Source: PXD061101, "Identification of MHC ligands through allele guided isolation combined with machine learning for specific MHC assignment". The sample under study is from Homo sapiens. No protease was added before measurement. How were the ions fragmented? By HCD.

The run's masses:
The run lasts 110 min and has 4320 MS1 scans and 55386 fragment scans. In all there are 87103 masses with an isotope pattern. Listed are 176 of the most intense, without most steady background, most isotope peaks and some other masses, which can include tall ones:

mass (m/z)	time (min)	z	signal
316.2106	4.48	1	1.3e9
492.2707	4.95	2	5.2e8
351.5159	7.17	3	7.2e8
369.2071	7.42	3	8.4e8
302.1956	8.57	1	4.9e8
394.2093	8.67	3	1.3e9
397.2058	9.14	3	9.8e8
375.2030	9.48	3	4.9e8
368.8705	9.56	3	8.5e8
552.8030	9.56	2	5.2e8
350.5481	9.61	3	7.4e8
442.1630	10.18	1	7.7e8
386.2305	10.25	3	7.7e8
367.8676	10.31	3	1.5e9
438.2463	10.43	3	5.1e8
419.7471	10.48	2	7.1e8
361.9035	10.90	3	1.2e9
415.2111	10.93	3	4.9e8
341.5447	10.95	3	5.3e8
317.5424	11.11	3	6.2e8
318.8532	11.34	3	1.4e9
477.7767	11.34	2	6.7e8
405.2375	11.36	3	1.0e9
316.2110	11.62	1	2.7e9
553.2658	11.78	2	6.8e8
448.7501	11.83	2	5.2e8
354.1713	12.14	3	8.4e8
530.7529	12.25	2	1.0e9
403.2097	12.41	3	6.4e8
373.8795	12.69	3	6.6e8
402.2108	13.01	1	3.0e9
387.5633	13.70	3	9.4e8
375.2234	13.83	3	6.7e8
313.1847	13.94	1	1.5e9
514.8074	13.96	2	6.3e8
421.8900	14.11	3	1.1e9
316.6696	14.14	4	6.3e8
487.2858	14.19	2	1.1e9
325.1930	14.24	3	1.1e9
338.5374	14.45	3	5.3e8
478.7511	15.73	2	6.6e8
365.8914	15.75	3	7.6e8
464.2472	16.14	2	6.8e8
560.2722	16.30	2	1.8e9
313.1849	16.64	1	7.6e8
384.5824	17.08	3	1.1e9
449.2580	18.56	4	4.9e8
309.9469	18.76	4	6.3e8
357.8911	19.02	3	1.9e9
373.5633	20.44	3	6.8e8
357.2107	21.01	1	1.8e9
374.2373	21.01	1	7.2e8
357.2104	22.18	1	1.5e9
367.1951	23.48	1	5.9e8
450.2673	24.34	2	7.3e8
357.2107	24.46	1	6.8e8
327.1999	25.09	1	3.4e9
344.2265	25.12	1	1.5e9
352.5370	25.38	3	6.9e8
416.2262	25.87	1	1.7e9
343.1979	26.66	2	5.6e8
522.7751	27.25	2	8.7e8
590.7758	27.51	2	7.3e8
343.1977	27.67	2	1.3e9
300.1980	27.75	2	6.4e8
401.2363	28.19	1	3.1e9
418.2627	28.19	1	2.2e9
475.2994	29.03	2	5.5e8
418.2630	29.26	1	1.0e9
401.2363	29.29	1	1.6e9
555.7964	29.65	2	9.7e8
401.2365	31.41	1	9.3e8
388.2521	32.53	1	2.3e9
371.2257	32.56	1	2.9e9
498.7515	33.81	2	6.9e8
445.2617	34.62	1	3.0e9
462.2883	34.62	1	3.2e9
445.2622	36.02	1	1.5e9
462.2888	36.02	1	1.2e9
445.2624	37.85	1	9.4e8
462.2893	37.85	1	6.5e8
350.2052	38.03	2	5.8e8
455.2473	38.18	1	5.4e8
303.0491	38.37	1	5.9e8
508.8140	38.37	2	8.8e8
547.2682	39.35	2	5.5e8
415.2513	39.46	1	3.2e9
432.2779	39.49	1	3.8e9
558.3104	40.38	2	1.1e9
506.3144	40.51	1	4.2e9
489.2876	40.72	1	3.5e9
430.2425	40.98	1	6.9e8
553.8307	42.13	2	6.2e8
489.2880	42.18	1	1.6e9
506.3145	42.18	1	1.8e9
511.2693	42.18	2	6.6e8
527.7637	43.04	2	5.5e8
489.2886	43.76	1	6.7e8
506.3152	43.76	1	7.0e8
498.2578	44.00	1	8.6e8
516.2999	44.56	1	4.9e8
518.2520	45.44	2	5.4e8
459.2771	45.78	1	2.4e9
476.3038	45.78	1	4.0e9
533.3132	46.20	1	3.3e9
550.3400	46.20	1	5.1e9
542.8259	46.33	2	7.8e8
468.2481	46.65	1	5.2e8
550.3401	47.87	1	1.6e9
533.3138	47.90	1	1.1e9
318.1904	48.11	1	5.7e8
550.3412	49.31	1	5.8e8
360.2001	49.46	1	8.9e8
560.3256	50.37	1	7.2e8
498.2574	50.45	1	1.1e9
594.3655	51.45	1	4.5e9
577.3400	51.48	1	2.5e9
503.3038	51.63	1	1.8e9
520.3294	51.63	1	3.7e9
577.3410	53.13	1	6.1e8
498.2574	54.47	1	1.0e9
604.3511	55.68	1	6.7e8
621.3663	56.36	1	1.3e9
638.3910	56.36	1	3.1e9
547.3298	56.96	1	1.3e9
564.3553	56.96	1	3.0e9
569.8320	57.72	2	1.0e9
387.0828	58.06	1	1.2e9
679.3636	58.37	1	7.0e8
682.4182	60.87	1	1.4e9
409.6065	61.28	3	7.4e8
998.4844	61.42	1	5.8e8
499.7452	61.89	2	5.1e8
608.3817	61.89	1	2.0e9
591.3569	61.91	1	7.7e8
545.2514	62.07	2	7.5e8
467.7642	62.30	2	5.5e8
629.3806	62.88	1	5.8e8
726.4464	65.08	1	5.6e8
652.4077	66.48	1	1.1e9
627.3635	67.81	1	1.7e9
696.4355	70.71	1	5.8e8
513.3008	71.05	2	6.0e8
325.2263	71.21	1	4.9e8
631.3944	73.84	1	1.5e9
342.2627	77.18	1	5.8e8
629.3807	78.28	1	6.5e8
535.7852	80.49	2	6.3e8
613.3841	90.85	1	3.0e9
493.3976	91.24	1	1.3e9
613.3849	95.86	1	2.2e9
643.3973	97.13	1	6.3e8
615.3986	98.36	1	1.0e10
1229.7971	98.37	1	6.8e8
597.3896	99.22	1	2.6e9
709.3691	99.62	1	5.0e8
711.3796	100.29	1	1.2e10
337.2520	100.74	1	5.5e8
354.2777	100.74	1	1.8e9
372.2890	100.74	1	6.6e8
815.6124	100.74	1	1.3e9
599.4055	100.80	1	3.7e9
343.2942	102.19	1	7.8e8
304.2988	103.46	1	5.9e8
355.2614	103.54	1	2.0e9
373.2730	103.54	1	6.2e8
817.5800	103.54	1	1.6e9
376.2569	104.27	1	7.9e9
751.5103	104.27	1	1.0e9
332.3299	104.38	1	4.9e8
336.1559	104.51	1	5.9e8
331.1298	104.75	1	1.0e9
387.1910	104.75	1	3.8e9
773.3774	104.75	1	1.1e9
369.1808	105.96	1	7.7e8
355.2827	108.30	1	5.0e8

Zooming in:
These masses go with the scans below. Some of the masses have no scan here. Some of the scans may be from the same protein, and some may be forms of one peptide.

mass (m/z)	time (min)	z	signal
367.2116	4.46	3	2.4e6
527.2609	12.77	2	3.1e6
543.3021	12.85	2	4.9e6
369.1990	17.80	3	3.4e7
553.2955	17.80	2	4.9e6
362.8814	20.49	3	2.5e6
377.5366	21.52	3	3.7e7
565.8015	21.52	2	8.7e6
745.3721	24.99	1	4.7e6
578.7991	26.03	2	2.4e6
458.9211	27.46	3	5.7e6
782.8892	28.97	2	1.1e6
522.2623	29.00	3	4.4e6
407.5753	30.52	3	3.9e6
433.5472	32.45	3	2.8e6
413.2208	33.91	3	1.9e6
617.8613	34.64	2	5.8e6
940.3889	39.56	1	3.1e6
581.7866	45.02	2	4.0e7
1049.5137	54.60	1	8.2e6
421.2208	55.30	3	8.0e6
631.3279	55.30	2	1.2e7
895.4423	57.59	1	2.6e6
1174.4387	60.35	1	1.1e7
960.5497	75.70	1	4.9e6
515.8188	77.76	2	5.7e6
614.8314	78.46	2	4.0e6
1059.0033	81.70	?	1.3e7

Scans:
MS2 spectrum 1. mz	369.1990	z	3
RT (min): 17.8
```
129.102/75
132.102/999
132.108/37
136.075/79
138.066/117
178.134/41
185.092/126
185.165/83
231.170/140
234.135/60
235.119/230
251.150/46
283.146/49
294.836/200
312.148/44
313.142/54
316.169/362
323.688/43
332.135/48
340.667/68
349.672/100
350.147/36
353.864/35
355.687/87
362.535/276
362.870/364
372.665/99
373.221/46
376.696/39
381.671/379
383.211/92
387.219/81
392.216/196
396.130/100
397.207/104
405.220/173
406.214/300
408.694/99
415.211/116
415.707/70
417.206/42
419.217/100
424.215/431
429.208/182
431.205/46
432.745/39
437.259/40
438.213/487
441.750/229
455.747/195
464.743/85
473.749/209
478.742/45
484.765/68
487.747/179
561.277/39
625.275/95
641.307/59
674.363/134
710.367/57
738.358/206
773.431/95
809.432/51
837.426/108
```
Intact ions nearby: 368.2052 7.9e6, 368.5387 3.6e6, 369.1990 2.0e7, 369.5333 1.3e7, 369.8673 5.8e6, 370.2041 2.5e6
Candidate: HPDKM(+15.99)HLVL
Match confidence: confident, 99%
Competing matches: none in contention
Protein: tRNA N(3)-cytidine methyltransferase METTL6 (METTL6, Q8TCB7)
Fragment annotation: 132.102 [y1] | 231.170 [y2] | 235.119 [b2] | 313.142 [b5 2+] | 332.135 [b3-H2O] | 350.147 [b3] | 372.665 [b6-H2O 2+] | 381.671 [b6 2+] | 429.208 [b7-H2O 2+] | 438.213 [b7 2+] | 478.742 [b8-H2O 2+] | 484.765 [y8 2+] | 487.747 [b8 2+] | 561.277 [b5-CH4SO] | 625.275 [b5] | 738.358 [int. PDKM(+15.99)HL]

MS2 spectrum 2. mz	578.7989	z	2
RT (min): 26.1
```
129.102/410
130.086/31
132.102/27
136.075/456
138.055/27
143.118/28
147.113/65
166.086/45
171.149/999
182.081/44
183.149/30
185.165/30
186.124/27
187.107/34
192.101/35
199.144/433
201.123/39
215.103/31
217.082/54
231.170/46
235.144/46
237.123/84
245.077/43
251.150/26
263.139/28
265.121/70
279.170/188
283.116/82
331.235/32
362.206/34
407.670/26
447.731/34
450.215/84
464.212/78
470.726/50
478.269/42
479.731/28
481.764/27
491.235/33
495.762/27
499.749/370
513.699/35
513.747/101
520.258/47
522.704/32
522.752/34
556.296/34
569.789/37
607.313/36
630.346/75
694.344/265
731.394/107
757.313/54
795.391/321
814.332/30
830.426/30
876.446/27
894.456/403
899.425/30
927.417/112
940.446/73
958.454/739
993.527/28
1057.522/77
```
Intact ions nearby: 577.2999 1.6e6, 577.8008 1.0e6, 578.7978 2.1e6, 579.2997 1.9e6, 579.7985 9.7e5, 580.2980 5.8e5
Candidate: VVYTSEM(+15.99)ALK
Match confidence: confident, 99%
Competing matches: none in contention
Protein: Centromere-associated protein E (CENPE, Q02224)
Fragment annotation: 129.102 [y1-H2O] | 130.086 [y1-NH3] | 136.075 [immonium Y] | 147.113 [y1] | 171.149 [a2] | 199.144 [b2] | 217.082 [int. SE] | 235.144 [int. VY-CO] | 237.123 [int. YT-CO] | 263.139 [int. VY] | 265.121 [int. YT] | 331.235 [y3] | 362.206 [b3] | 447.731 [y8-CH4SO 2+] | 470.726 [y8-H2O 2+] | 478.269 [y4] | 479.731 [y8 2+] | 520.258 [y9-H2O 2+] | 569.789 [precursor-H2O 2+] | 607.313 [y5] | 630.346 [y6-CH4SO] | 694.344 [y6] | 731.394 [y7-CH4SO] | 795.391 [y7] | 894.456 [y8-CH4SO] | 940.446 [y8-H2O] | 958.454 [y8] | 993.527 [y9-CH4SO] | 1057.522 [y9]

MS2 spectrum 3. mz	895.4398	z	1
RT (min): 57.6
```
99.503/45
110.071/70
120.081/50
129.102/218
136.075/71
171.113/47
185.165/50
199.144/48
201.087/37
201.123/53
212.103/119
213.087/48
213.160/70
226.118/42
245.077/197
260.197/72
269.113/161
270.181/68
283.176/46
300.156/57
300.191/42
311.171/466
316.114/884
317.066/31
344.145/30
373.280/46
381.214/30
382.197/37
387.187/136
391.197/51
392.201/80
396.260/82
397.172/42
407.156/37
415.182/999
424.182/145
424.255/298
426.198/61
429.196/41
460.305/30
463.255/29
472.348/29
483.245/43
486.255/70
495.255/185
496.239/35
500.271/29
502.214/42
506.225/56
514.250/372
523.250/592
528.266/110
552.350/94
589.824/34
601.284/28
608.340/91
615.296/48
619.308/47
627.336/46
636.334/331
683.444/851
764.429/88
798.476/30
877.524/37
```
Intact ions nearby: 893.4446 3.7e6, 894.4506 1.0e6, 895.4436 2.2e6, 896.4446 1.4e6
Candidate: DEAVVLSY
Match confidence: confident, 98%
Competing matches: none in contention
Protein: Cation-independent mannose-6-phosphate receptor (IGF2R, P11717)
Fragment annotation: 136.075 [immonium Y] | 245.077 [b2] | 269.113 [y2] | 270.181 [int. AVV] | 300.156 [int. EAV] | 300.191 [int. VLS] | 316.114 [b3] | 382.197 [y3] | 387.187 [a4] | 397.172 [b4-H2O] | 415.182 [b4] | 463.255 [y4-H2O] | 486.255 [a5] | 496.239 [b5-H2O] | 514.250 [b5] | 627.336 [b6]

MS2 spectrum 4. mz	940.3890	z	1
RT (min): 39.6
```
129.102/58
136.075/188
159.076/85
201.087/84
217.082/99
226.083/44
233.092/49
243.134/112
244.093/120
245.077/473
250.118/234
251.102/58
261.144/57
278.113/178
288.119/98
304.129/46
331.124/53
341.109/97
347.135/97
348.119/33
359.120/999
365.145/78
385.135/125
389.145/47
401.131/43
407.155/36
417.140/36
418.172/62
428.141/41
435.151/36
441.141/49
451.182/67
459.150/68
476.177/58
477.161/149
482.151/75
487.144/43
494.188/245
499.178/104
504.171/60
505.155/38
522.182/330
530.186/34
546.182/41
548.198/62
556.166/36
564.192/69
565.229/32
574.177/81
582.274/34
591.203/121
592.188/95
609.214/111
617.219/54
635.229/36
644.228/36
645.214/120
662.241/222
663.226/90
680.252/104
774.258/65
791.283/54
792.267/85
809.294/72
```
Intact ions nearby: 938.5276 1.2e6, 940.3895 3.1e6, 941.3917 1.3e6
Candidate: DENYSAEL
Match confidence: confident, 99%
Competing matches: none in contention
Protein: Runt-related transcription factor 2 (RUNX2, Q13950) (or a close relative)
Fragment annotation: 136.075 [immonium Y] | 159.076 [int. SA] | 201.087 [int. AE] | 217.082 [a2] | 226.083 [int. EN-H2O] | 233.092 [int. YS-H2O] | 243.134 [y2-H2O] | 244.093 [int. EN] | 245.077 [b2] | 250.118 [int. NY-CO] | 251.102 [int. YS] | 261.144 [y2] | 278.113 [int. NY] | 288.119 [int. SAE] | 331.124 [a3] | 347.135 [int. NYS-H2O] | 359.120 [b3] | 365.145 [int. NYS] | 389.145 [int. ENY-H2O] | 407.155 [int. ENY] | 451.182 [int. YSAE] | 494.188 [a4] | 504.171 [b4-H2O] | 505.155 [b4-NH3] | 522.182 [b4] | 582.274 [y5] | 591.203 [b5-H2O] | 592.188 [b5-NH3] | 609.214 [b5] | 662.241 [b6-H2O] | 663.226 [b6-NH3] | 680.252 [b6] | 791.283 [b7-H2O] | 792.267 [b7-NH3] | 809.294 [b7]

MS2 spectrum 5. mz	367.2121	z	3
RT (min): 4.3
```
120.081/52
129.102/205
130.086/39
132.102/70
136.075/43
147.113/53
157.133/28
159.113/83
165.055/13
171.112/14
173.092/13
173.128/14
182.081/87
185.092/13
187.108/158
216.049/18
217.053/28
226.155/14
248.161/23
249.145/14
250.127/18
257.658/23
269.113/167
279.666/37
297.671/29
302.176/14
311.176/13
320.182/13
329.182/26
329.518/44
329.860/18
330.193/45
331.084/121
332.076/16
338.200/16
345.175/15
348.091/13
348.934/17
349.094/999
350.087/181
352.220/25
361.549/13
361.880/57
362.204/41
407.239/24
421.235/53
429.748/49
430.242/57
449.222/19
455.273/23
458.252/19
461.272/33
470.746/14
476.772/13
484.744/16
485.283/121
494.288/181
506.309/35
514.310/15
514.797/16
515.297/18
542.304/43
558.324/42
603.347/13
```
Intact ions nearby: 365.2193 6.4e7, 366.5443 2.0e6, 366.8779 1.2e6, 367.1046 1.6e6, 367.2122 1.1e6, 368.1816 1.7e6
Candidate: ALRNSPVNTK
Match confidence: probable, 90%
Competing matches: none in contention
Protein: Actin-related protein 2/3 complex subunit 5-like protein (ARPC5L, Q9BPX5)
Fragment annotation: 129.102 [y1-H2O] | 130.086 [y1-NH3] | 147.113 [y1] | 157.133 [a2] | 173.092 [y3-NH3 2+] | 248.161 [y2] | 279.666 [y5 2+] | 311.176 [b6-H2O 2+] | 320.182 [b6 2+] | 345.175 [y3-NH3] | 362.204 [y3] | 455.273 [b4] | 458.252 [y8 2+] | 461.272 [y4] | 514.310 [a5] | 514.797 [y9 2+] | 515.297 [y9 2+ M+1] | 542.304 [b5] | 558.324 [y5]

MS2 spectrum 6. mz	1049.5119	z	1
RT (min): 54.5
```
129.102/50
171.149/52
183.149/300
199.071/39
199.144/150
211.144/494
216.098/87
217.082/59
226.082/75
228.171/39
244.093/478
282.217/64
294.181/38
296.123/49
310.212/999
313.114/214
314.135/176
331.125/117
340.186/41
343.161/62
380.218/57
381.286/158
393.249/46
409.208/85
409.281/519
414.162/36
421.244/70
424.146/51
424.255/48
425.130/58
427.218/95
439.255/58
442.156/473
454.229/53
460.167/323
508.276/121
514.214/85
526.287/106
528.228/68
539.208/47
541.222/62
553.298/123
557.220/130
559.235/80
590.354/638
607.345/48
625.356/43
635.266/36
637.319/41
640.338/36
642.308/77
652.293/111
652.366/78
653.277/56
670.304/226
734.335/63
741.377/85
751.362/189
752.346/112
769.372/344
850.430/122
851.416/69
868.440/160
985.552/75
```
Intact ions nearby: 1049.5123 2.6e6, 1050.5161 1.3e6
Candidate: NESEPIVVY
Match confidence: confident, 99%
Competing matches: none in contention
Protein: Endothelin-converting enzyme 1 (ECE1, P42892)
Fragment annotation: 171.149 [int. VV-CO] | 183.149 [int. PI-CO] | 199.071 [int. ES-H2O] | 199.144 [int. VV] | 211.144 [int. PI] | 216.098 [a2] | 217.082 [int. ES] | 244.093 [b2] | 296.123 [int. SEP-H2O] | 310.212 [int. PIV] | 314.135 [int. SEP] | 331.125 [b3] | 340.186 [int. EPI] | 380.218 [y3] | 409.281 [int. PIVV] | 427.218 [int. SEPI] | 439.255 [int. EPIV] | 442.156 [b4-H2O] | 460.167 [b4] | 539.208 [b5-H2O] | 557.220 [b5] | 590.354 [y5] | 642.308 [a6] | 652.293 [b6-H2O] | 653.277 [b6-NH3] | 670.304 [b6] | 741.377 [a7] | 751.362 [b7-H2O] | 752.346 [b7-NH3] | 769.372 [b7] | 850.430 [b8-H2O] | 851.416 [b8-NH3] | 868.440 [b8]

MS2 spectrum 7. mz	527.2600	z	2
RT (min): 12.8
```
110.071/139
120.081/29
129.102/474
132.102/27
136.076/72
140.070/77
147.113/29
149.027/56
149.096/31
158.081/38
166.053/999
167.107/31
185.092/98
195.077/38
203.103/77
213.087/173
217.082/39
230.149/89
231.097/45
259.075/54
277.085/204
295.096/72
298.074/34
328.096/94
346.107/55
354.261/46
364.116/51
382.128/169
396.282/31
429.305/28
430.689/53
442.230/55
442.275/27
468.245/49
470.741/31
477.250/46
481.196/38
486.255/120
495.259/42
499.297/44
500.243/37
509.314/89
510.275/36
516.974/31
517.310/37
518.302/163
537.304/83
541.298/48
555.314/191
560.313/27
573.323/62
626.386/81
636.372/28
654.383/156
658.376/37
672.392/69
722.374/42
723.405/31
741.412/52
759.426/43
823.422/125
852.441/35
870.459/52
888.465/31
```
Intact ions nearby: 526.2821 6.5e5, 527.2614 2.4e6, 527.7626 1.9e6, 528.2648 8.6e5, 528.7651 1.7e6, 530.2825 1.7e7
Candidate: ETTKIVSEM(+15.99)
Match confidence: confident, 99%
Competing matches: none in contention
Protein: Centromere-associated protein E (CENPE, Q02224)
Fragment annotation: 166.053 [y1] | 203.103 [a2] | 213.087 [b2-H2O] | 217.082 [int. SE] | 230.149 [int. TK] | 231.097 [b2] | 277.085 [y2-H2O] | 295.096 [y2] | 364.116 [y3-H2O] | 382.128 [y3] | 442.230 [b4-H2O] | 481.196 [y4] | 495.259 [precursor-CH4SO 2+] | 555.314 [b5-H2O] | 573.323 [b5] | 654.383 [b6-H2O] | 658.376 [y6-CH4SO] | 672.392 [b6] | 722.374 [y6] | 741.412 [b7-H2O] | 759.426 [b7] | 823.422 [y7] | 870.459 [b8-H2O] | 888.465 [b8]

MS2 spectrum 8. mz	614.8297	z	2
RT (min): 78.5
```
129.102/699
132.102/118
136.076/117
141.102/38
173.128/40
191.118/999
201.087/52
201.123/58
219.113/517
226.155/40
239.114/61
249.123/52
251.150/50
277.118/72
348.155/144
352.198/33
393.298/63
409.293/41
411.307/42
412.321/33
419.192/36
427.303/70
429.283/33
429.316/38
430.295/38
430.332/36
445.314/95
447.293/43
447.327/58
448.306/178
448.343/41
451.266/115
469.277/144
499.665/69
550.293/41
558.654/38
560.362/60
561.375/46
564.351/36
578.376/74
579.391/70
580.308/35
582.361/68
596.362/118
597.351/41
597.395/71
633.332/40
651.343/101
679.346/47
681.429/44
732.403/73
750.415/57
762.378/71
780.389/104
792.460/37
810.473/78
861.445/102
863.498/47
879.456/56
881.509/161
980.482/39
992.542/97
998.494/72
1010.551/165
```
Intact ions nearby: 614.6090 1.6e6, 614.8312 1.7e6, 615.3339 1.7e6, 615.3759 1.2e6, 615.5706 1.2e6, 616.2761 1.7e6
Candidate: AFEAEVLHTVL
Match confidence: confident, 99%
Competing matches: none in contention
Protein: Cytoplasmic tRNA 2-thiolation protein 1 (CTU1, Q7Z7A3)
Fragment annotation: 132.102 [y1] | 173.128 [int. TV-CO] | 191.118 [a2] | 201.087 [int. EA] | 201.123 [int. TV] | 219.113 [b2] | 239.114 [int. HT] | 249.123 [int. FE-CO] | 251.150 [int. LH] | 277.118 [int. FE] | 348.155 [b3] | 352.198 [int. LHT] | 419.192 [b4] | 451.266 [y4-H2O] | 469.277 [y4] | 564.351 [y5-H2O] | 582.361 [y5] | 681.429 [y6] | 792.460 [y7-H2O] | 810.473 [y7] | 863.498 [y8-H2O] | 881.509 [y8] | 980.482 [b9-H2O] | 992.542 [y9-H2O] | 998.494 [b9] | 1010.551 [y9]

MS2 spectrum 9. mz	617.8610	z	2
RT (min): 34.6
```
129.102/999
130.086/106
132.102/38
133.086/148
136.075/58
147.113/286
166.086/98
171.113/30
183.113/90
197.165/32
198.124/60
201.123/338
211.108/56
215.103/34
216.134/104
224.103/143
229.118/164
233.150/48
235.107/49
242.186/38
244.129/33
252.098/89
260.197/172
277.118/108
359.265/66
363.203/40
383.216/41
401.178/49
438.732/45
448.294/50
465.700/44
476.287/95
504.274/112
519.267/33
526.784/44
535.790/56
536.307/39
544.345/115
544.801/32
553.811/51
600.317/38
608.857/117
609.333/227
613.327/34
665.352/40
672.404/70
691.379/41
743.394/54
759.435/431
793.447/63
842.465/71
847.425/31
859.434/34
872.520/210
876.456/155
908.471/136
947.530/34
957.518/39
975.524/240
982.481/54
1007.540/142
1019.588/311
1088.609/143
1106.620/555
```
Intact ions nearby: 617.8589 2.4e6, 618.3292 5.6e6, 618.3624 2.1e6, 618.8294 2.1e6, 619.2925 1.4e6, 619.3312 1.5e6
Candidate: KSFLSQGQVLK
Match confidence: confident, 99%
Competing matches: none in contention
Protein: ATP synthase peripheral stalk subunit OSCP, mitochondrial (ATP5PO, P48047)
Fragment annotation: 129.102 [y1-H2O] | 130.086 [y1-NH3] | 147.113 [y1] | 183.113 [int. LS-H2O] | 198.124 [b2-H2O] | 201.123 [int. LS] | 216.134 [b2] | 235.107 [int. SF] | 242.186 [y2-H2O] | 260.197 [y2] | 359.265 [y3] | 363.203 [b3] | 401.178 [int. SQGQ] | 438.732 [b8 2+] | 448.294 [a4] | 476.287 [b4] | 544.345 [y5] | 553.811 [y10 2+] | 608.857 [precursor-H2O 2+] | 672.404 [y6] | 691.379 [b6] | 759.435 [y7] | 859.434 [b8-NH3] | 872.520 [y8] | 876.456 [b8] | 947.530 [a9] | 957.518 [b9-H2O] | 975.524 [b9] | 1019.588 [y9] | 1088.609 [b10] | 1106.620 [y10]
Likely interfering peptide: EVVDKKIEEF, charge 2, m/z 618.33; its peaks: 166.086 [y1] | 229.118 [b2] | 665.352 [y5] | 793.447 [y6] | 908.471 [y7] | 1007.540 [y8]

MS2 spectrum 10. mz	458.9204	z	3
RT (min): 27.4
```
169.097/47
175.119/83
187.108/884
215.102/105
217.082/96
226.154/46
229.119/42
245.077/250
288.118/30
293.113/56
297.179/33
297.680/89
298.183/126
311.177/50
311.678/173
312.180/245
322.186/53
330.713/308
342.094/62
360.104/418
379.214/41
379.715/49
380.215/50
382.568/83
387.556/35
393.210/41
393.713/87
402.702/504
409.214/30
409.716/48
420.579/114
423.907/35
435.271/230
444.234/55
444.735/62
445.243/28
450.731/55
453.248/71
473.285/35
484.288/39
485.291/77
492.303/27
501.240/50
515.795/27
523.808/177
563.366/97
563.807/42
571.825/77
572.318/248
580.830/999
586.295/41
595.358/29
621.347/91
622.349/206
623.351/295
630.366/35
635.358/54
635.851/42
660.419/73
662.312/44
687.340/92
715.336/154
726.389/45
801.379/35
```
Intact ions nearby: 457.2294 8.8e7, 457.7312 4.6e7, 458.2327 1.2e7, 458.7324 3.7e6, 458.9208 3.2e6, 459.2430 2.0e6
Candidate: DVNTREPKLFR
Match confidence: confident, 99%
Competing matches: none in contention
Protein: Serine/threonine-protein phosphatase 6 catalytic subunit (PPP6C, O00743)
Fragment annotation: 175.119 [y1] | 187.108 [a2] | 215.102 [b2] | 226.154 [int. PK] | 322.186 [y2] | 330.713 [y5 2+] | 387.556 [y9 3+] | 420.579 [y10 3+] | 435.271 [y3] | 453.248 [precursor-NH3 3+] | 473.285 [y7 2+] | 501.240 [int. NTRE] | 523.808 [y8 2+] | 563.366 [y4] | 571.825 [y9-H2O 2+] | 572.318 [y9-NH3 2+] | 580.830 [y9 2+] | 586.295 [b5] | 630.366 [y10 2+] | 660.419 [y5] | 687.340 [a6] | 715.336 [b6]

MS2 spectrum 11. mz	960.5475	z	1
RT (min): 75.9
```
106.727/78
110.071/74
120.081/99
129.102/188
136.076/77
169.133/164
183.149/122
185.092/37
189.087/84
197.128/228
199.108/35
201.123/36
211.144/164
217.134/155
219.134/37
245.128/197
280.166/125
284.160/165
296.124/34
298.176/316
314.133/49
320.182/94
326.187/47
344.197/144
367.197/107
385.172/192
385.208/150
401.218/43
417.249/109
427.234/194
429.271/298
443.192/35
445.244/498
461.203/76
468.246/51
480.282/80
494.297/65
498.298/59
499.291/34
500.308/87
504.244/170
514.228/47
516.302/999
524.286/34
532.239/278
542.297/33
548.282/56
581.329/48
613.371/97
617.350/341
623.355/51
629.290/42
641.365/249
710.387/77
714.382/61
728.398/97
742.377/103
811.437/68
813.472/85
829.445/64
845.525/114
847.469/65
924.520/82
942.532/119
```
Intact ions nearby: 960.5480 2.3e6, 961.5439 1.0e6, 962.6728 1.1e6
Candidate: FPVTPVSTL
Match confidence: probable, 90%
Competing matches: none in contention
Protein: Vacuolar protein sorting-associated protein 51 homolog (VPS51, Q9UID3)
Fragment annotation: 120.081 [immonium F] | 169.133 [int. PV-CO] | 189.087 [int. ST] | 197.128 [int. PV] | 199.108 [int. TP] | 201.123 [int. VT] | 217.134 [a2] | 245.128 [b2] | 280.166 [int. PVT-H2O] | 284.160 [int. PVS] | 298.176 [int. PVT] | 320.182 [y3] | 344.197 [b3] | 385.208 [int. TPVS] | 417.249 [a4] | 427.234 [b4-H2O] | 445.244 [b4] | 494.297 [int. PVTPV] | 498.298 [y5-H2O] | 516.302 [y5] | 524.286 [b5-H2O] | 542.297 [b5] | 581.329 [int. PVTPVS] | 613.371 [a6] | 617.350 [y6] | 623.355 [b6-H2O] | 641.365 [b6] | 710.387 [b7-H2O] | 728.398 [b7] | 811.437 [b8-H2O] | 813.472 [y8] | 829.445 [b8] | 942.532 [precursor-H2O]

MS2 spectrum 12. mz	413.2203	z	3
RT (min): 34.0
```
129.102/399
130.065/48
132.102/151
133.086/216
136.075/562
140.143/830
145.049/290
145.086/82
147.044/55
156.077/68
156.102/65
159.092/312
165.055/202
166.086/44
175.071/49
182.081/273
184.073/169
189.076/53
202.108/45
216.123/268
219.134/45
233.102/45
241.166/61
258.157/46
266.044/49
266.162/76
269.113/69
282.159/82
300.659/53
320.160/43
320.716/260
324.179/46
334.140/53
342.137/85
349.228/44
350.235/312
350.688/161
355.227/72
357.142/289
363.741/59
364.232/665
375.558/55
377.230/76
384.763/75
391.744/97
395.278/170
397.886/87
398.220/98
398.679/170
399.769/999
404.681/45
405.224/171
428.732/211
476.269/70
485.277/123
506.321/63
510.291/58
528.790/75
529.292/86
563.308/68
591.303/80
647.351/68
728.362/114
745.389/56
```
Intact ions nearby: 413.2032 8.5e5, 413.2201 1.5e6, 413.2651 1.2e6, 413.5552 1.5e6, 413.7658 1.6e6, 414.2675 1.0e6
Candidate: RTFWHKISY
Match confidence: confident, 99%
Competing matches: none in contention
Protein: Transmembrane protein 169 (TMEM169, Q96HH4)
Fragment annotation: 136.075 [immonium Y] | 159.092 [immonium W] | 182.081 [y1] | 258.157 [b2] | 269.113 [y2] | 324.179 [y5 2+] | 377.230 [a3] | 405.224 [b3] | 428.732 [b6 2+] | 476.269 [b7-H2O 2+] | 485.277 [b7 2+] | 510.291 [y4] | 528.790 [b8 2+] | 529.292 [b8 2+ M+1] | 563.308 [a4] | 591.303 [b4] | 647.351 [y5] | 728.362 [b5]

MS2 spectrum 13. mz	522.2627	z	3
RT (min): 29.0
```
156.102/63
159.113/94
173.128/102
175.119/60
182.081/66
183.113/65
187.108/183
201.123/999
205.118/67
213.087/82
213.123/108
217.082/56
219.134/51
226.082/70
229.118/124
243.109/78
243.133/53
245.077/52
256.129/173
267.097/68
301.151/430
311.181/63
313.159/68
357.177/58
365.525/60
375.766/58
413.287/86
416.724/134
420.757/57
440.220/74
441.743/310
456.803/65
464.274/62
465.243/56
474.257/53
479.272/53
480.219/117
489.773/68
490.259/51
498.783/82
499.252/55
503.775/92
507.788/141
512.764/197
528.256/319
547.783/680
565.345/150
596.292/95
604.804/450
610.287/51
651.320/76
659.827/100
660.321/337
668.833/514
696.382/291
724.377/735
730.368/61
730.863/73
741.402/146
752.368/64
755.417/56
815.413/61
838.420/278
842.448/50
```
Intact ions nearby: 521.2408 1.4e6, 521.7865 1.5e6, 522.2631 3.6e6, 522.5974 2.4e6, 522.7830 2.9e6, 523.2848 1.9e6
Candidate: DIQNPDITSSRYR
Match confidence: confident, 99%
Competing matches: none in contention
Protein: Actin nucleation-promoting factor WAS (WAS, P42768)
Fragment annotation: 175.119 [y1] | 201.123 [a2] | 213.087 [int. PD] | 229.118 [b2] | 243.109 [int. QN] | 357.177 [b3] | 441.743 [y7 2+] | 499.252 [y8 2+] | 547.783 [y9 2+] | 596.292 [y10-NH3 2+] | 604.804 [y10 2+] | 651.320 [y5-NH3] | 659.827 [y11-H2O 2+] | 660.321 [y11-NH3 2+] | 668.833 [y11 2+] | 752.368 [y6-NH3]

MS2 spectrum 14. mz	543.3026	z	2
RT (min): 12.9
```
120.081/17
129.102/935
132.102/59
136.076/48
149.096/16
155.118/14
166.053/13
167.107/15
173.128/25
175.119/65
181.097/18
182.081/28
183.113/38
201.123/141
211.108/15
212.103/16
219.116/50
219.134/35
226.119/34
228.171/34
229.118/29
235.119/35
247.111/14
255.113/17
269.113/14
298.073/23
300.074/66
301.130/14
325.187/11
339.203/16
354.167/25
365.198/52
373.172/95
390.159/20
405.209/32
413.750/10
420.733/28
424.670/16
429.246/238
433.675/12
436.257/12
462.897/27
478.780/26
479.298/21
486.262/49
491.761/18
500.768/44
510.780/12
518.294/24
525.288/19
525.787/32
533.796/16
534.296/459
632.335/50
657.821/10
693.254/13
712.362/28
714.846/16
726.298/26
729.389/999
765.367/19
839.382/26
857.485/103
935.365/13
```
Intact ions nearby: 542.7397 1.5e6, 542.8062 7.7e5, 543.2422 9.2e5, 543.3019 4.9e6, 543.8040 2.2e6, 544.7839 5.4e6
Candidate: EVKPNLTER
Match confidence: confident, 99%
Competing matches: none in contention
Protein: Ubiquitin carboxyl-terminal hydrolase 7 (USP7, Q93009)
Fragment annotation: 175.119 [y1] | 201.123 [a2] | 211.108 [b2-H2O] | 212.103 [int. PN] | 228.171 [int. VK] | 229.118 [b2] | 325.187 [int. PNL] | 339.203 [b3-H2O] | 365.198 [y6 2+] | 405.209 [y3] | 420.733 [y7-NH3 2+] | 429.246 [y7 2+] | 436.257 [b4-H2O] | 478.780 [y8 2+] | 518.294 [y4] | 534.296 [precursor-H2O 2+] | 632.335 [y5] | 712.362 [y6-NH3] | 729.389 [y6] | 857.485 [y7]

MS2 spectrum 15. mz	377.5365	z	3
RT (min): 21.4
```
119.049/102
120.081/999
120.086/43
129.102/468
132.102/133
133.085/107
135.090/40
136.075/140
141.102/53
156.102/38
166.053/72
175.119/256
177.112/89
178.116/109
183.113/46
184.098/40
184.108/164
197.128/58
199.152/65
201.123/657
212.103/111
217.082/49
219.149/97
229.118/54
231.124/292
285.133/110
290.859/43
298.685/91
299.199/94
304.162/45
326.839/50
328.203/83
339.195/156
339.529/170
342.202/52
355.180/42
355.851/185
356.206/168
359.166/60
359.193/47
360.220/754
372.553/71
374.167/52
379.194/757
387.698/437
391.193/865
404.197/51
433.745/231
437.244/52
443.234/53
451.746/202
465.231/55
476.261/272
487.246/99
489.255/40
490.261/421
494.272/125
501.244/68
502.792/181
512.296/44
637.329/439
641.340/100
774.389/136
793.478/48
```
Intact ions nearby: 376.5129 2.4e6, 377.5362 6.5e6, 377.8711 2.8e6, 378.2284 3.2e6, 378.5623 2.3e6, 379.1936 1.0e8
Candidate: DIKHFVSER
Match confidence: confident, 99%
Competing matches: none in contention
Protein: Spermatogenesis-associated serine-rich protein 2 (SPATS2, Q86XZ4)
Fragment annotation: 120.081 [immonium F] | 175.119 [y1] | 201.123 [a2] | 217.082 [int. SE] | 229.118 [b2] | 285.133 [int. HF] | 304.162 [y2] | 339.195 [y8 3+] | 339.529 [y8 3+ M+1] | 374.167 [y3-NH3] | 387.698 [y6 2+] | 391.193 [y3] | 443.234 [y7-NH3 2+] | 451.746 [y7 2+] | 476.261 [b4-H2O] | 490.261 [y4] | 494.272 [b4] | 512.296 [int. KHFV] | 637.329 [y5] | 641.340 [b5] | 774.389 [y6]

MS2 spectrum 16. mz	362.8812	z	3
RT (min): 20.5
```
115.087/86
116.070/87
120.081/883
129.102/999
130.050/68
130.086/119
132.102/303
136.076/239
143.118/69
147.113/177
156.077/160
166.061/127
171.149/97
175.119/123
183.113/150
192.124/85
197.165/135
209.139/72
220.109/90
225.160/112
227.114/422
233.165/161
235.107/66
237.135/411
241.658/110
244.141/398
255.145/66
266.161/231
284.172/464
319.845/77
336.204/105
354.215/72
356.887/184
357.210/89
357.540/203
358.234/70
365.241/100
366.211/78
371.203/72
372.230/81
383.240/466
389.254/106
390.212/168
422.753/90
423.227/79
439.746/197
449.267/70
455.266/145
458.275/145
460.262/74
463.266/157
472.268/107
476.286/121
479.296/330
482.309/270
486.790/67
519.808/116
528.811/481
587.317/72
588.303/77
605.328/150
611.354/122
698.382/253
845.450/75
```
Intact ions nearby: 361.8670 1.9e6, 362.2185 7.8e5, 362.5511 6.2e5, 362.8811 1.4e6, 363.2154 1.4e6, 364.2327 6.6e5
Candidate: KLFSEVVHK
Match confidence: confident, 99%
Competing matches: none in contention
Protein: Centromere-associated protein E (CENPE, Q02224)
Fragment annotation: 120.081 [immonium F] | 129.102 [y1-H2O] | 130.086 [y1-NH3] | 147.113 [y1] | 192.124 [y3 2+] | 225.160 [b2-NH3] | 241.658 [y4 2+] | 266.161 [y2-H2O] | 284.172 [y2] | 336.204 [int. VVH] | 357.210 [precursor-NH3 3+] | 366.211 [y3-NH3] | 372.230 [b3-NH3] | 383.240 [y3] | 389.254 [b3] | 423.227 [y7 2+] | 458.275 [b4-H2O] | 476.286 [b4] | 482.309 [y4] | 587.317 [b5-H2O] | 588.303 [b5-NH3] | 605.328 [b5] | 611.354 [y5] | 698.382 [y6] | 845.450 [y7]

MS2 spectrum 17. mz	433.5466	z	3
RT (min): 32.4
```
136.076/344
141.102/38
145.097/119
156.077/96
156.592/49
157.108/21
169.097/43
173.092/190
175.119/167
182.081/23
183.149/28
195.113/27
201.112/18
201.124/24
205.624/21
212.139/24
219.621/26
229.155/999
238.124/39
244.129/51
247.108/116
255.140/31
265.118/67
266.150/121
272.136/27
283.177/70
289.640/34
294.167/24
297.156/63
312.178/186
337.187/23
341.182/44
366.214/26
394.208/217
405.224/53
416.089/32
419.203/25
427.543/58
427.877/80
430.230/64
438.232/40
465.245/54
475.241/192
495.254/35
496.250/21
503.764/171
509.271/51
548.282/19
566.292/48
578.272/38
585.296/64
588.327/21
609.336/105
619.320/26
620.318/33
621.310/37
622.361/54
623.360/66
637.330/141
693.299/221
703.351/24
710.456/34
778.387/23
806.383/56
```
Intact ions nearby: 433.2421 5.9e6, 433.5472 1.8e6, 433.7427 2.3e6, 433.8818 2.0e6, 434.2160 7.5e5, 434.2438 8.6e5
Candidate: EYFRDLYHR
Match confidence: confident, 99%
Competing matches: none in contention
Protein: Ubiquitin carboxyl-terminal hydrolase 7 (USP7, Q93009)
Fragment annotation: 136.076 [immonium Y] | 156.592 [y2 2+] | 157.108 [y1-H2O] | 175.119 [y1] | 238.124 [y3 2+] | 265.118 [a2] | 289.640 [b4-H2O 2+] | 294.167 [y2-H2O] | 312.178 [y2] | 419.203 [int. FRD] | 427.543 [precursor-H2O 3+] | 427.877 [precursor-H2O 3+ M+1] | 430.230 [y6 2+] | 475.241 [y3] | 495.254 [y7-NH3 2+] | 503.764 [y7 2+] | 548.282 [int. RDLY] | 578.272 [b4-H2O] | 585.296 [y8 2+] | 588.327 [y4] | 693.299 [b5-H2O] | 703.351 [y5] | 806.383 [b6-H2O]

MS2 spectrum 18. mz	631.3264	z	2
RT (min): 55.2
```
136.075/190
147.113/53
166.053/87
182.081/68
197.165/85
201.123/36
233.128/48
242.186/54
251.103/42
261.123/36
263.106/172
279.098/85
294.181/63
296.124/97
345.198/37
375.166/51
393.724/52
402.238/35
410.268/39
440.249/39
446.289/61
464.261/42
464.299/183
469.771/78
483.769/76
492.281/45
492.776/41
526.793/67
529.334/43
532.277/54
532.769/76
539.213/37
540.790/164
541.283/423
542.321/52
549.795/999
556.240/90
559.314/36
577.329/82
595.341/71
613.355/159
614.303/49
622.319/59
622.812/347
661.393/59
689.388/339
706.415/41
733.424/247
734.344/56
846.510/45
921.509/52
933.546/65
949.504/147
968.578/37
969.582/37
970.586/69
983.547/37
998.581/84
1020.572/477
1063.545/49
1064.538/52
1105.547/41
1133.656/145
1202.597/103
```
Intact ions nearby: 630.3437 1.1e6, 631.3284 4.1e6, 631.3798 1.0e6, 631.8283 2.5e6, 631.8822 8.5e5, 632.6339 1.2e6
Candidate: RVRFFPYNY
Match confidence: confident, 99%
Competing matches: none in contention
Protein: PDZ domain-containing protein 11 (PDZD11, Q5EBL8)
Fragment annotation: 136.075 [immonium Y] | 182.081 [y1] | 279.098 [y2-NH3] | 296.124 [y2] | 345.198 [b5-NH3 2+] | 375.166 [int. PYN] | 393.724 [b6-NH3 2+] | 402.238 [b6 2+] | 483.769 [b7 2+] | 532.277 [b8-NH3 2+] | 539.213 [y4-NH3] | 540.790 [b8 2+] | 542.321 [b4-NH3] | 556.240 [y4] | 622.319 [precursor-H2O 2+] | 622.812 [precursor-NH3 2+] | 689.388 [b5-NH3] | 706.415 [b5] | 949.504 [b7-NH3] | 1063.545 [b8-NH3] | 1105.547 [y8]

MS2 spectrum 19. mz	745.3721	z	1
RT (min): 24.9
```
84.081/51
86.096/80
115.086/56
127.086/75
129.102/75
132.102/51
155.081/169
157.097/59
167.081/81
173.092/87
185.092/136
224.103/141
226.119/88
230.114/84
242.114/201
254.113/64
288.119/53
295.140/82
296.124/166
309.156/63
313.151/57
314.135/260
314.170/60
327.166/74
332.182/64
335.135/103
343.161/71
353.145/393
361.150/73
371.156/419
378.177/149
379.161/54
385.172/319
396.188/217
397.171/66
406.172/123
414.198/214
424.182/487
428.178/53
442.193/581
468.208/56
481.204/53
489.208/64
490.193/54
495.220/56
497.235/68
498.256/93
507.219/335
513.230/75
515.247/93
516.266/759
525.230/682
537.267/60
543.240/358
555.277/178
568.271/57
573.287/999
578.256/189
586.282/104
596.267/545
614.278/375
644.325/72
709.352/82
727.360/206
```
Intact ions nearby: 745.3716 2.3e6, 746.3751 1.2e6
Candidate: TAGPSEAL
Match confidence: confident, 99%
Competing matches: none in contention
Protein: Nucleolar complex protein 2 homolog (NOC2L, Q9Y3T9)
Fragment annotation: 86.096 [immonium L/I] | 127.086 [int. GP-CO] | 132.102 [y1] | 155.081 [int. GP] | 157.097 [int. PS-CO] | 167.081 [int. PS-H2O] | 173.092 [b2] | 185.092 [int. PS] | 224.103 [int. GPS-H2O] | 226.119 [int. AGP] | 230.114 [b3] | 242.114 [int. GPS] | 288.119 [int. SEA] | 296.124 [int. PSE-H2O] | 309.156 [b4-H2O] | 313.151 [int. AGPS] | 314.135 [int. PSE] | 314.170 [y3-H2O] | 327.166 [b4] | 332.182 [y3] | 371.156 [int. GPSE] | 385.172 [int. PSEA] | 396.188 [b5-H2O] | 414.198 [b5] | 498.256 [y5-H2O] | 515.247 [a6] | 516.266 [y5] | 525.230 [b6-H2O] | 543.240 [b6] | 555.277 [y6-H2O] | 573.287 [y6] | 586.282 [a7] | 596.267 [b7-H2O] | 614.278 [b7] | 644.325 [y7] | 727.360 [precursor-H2O]

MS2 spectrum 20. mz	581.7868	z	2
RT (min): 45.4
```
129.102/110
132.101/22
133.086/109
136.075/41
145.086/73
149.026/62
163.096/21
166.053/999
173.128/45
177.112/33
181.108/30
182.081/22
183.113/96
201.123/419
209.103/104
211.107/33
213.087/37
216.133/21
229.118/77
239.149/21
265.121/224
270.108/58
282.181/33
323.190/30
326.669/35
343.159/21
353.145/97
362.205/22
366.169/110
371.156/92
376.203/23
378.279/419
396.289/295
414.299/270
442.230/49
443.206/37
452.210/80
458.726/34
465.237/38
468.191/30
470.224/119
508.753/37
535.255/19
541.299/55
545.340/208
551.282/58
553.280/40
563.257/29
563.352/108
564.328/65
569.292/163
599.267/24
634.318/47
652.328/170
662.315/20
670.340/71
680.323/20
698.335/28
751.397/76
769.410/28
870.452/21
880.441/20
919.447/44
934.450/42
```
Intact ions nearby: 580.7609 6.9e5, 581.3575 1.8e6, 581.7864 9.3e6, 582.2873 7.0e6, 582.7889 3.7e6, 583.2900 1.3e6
Candidate: EVPDGTVVTVM(+15.99)
Match confidence: confident, 99%
Competing matches: none in contention
Protein: Runt-related transcription factor 2 (RUNX2, Q13950)
Fragment annotation: 166.053 [y1] | 201.123 [a2] | 211.107 [b2-H2O] | 229.118 [b2] | 265.121 [y2] | 270.108 [int. PDG] | 366.169 [y3] | 371.156 [int. PDGT] | 465.237 [y4] | 470.224 [int. PDGTV] | 569.292 [int. PDGTVV] | 599.267 [b6] | 670.340 [a7] | 680.323 [b7-H2O] | 698.335 [b7] | 870.452 [y9-CH4SO] | 880.441 [b9-H2O] | 934.450 [y9]

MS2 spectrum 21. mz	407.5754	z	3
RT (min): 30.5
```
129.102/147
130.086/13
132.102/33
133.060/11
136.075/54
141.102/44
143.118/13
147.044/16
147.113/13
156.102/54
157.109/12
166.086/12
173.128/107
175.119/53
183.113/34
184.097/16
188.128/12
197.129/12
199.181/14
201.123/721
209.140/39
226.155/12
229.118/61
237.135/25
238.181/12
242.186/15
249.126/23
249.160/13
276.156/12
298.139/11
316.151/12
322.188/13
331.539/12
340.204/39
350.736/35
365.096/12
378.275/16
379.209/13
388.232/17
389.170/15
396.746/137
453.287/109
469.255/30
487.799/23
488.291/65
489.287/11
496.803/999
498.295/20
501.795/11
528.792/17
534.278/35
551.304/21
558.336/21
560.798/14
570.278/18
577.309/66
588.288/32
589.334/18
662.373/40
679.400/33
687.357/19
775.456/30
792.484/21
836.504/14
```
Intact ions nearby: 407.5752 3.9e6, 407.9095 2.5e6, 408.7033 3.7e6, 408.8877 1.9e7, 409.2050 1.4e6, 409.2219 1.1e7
Candidate: DISIIKGRYR
Match confidence: confident, 99%
Competing matches: none in contention
Protein: Peroxisomal ATPase PEX1 (PEX1, O43933)
Fragment annotation: 136.075 [immonium Y] | 157.109 [y1-H2O] | 175.119 [y1] | 201.123 [a2] | 229.118 [b2] | 242.186 [int. IK] | 276.156 [y4 2+] | 298.139 [b3-H2O] | 316.151 [b3] | 331.539 [y8 3+] | 340.204 [y5 2+] | 388.232 [y6-NH3 2+] | 396.746 [y6 2+] | 453.287 [y7 2+] | 487.799 [y8-H2O 2+] | 488.291 [y8-NH3 2+] | 496.803 [y8 2+] | 534.278 [y4-NH3] | 551.304 [y4] | 662.373 [y5-NH3] | 679.400 [y5] | 775.456 [y6-NH3] | 792.484 [y6]

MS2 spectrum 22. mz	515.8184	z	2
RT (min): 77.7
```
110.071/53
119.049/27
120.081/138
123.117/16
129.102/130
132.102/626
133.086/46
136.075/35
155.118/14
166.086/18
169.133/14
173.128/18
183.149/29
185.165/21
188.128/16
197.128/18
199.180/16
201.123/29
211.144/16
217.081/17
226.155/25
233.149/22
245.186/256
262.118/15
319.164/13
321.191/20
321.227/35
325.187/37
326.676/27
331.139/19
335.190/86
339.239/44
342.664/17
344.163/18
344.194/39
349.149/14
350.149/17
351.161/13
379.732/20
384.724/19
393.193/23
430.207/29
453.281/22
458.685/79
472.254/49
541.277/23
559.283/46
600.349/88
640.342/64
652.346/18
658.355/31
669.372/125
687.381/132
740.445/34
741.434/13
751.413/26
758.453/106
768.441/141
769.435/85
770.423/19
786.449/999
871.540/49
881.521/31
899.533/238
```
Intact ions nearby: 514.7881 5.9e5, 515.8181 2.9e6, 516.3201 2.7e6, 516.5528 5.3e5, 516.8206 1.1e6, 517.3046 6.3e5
Candidate: KPINFSVIL
Match confidence: confident, 99%
Competing matches: none in contention
Protein: Nucleolar complex protein 2 homolog (NOC2L, Q9Y3T9)
Fragment annotation: 120.081 [immonium F] | 132.102 [y1] | 183.149 [int. PI-CO] | 211.144 [int. PI] | 226.155 [b2] | 245.186 [y2] | 262.118 [int. NF] | 321.227 [b3-H2O] | 325.187 [int. PIN] | 331.139 [int. NFS-H2O] | 335.190 [b6-H2O 2+] | 339.239 [b3] | 344.194 [b6 2+] | 349.149 [int. NFS] | 384.724 [b7-H2O 2+] | 453.281 [b4] | 472.254 [int. PINF] | 559.283 [int. PINFS] | 600.349 [b5] | 658.355 [int. PINFSV] | 669.372 [b6-H2O] | 687.381 [b6] | 758.453 [a7] | 768.441 [b7-H2O] | 786.449 [b7] | 871.540 [a8] | 881.521 [b8-H2O] | 899.533 [b8]

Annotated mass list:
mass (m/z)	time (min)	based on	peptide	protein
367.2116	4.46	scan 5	ALRNSPVNTK	ARPC5L
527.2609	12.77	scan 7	ETTKIVSEM(+15.99)	CENPE
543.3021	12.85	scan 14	EVKPNLTER	USP7
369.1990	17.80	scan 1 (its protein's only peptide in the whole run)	HPDKM(+15.99)HLVL	METTL6 (rests on one peptide)
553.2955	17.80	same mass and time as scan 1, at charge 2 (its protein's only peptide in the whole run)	HPDKM(+15.99)HLVL	METTL6 (rests on one peptide)
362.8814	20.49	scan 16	KLFSEVVHK	CENPE
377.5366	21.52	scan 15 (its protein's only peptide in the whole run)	DIKHFVSER	SPATS2 (rests on one peptide)
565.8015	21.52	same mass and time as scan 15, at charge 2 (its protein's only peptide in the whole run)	DIKHFVSER	SPATS2 (rests on one peptide)
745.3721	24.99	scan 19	TAGPSEAL	NOC2L
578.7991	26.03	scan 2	VVYTSEM(+15.99)ALK	CENPE
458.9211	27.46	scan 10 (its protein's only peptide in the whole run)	DVNTREPKLFR	PPP6C (rests on one peptide)
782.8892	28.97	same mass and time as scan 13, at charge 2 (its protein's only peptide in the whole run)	DIQNPDITSSRYR	WAS (rests on one peptide)
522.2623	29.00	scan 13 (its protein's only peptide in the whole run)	DIQNPDITSSRYR	WAS (rests on one peptide)
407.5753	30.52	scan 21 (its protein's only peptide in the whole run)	DISIIKGRYR	PEX1 (rests on one peptide)
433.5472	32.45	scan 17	EYFRDLYHR	USP7
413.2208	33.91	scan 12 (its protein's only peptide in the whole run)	RTFWHKISY	TMEM169 (rests on one peptide)
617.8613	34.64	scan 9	KSFLSQGQVLK	ATP5PO
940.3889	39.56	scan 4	DENYSAEL	RUNX2 (or a close relative)
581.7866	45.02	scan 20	EVPDGTVVTVM(+15.99)	RUNX2
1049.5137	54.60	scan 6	NESEPIVVY	ECE1
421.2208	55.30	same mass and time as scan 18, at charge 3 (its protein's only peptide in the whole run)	RVRFFPYNY	PDZD11 (rests on one peptide)
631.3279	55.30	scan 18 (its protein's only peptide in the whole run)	RVRFFPYNY	PDZD11 (rests on one peptide)
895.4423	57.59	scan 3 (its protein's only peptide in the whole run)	DEAVVLSY	IGF2R (rests on one peptide)
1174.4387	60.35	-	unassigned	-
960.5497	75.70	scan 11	FPVTPVSTL	VPS51
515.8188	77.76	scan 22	KPINFSVIL	NOC2L
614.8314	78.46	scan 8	AFEAEVLHTVL	CTU1
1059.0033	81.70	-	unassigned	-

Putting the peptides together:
- Scans 2, 7 and 16: 3 peptides of Centromere-associated protein E (CENPE, Q02224). These scans cover residues 171-180, 779-787 and 1398-1406 of its 2701 residues.
- Scans 4 and 20: 2 peptides of Runt-related transcription factor 2 (RUNX2, Q13950). These scans cover residues 147-157 and 161-168 of its 521 residues. 1 of the peptides could also come from a close relative.
- Scans 14 and 17: 2 peptides of Ubiquitin carboxyl-terminal hydrolase 7 (USP7, Q93009). These scans cover residues 737-745 and 785-793 of its 1102 residues.
- Scans 19 and 22: 2 peptides of Nucleolar complex protein 2 homolog (NOC2L, Q9Y3T9). These scans cover residues 421-428 and 498-506 of its 749 residues.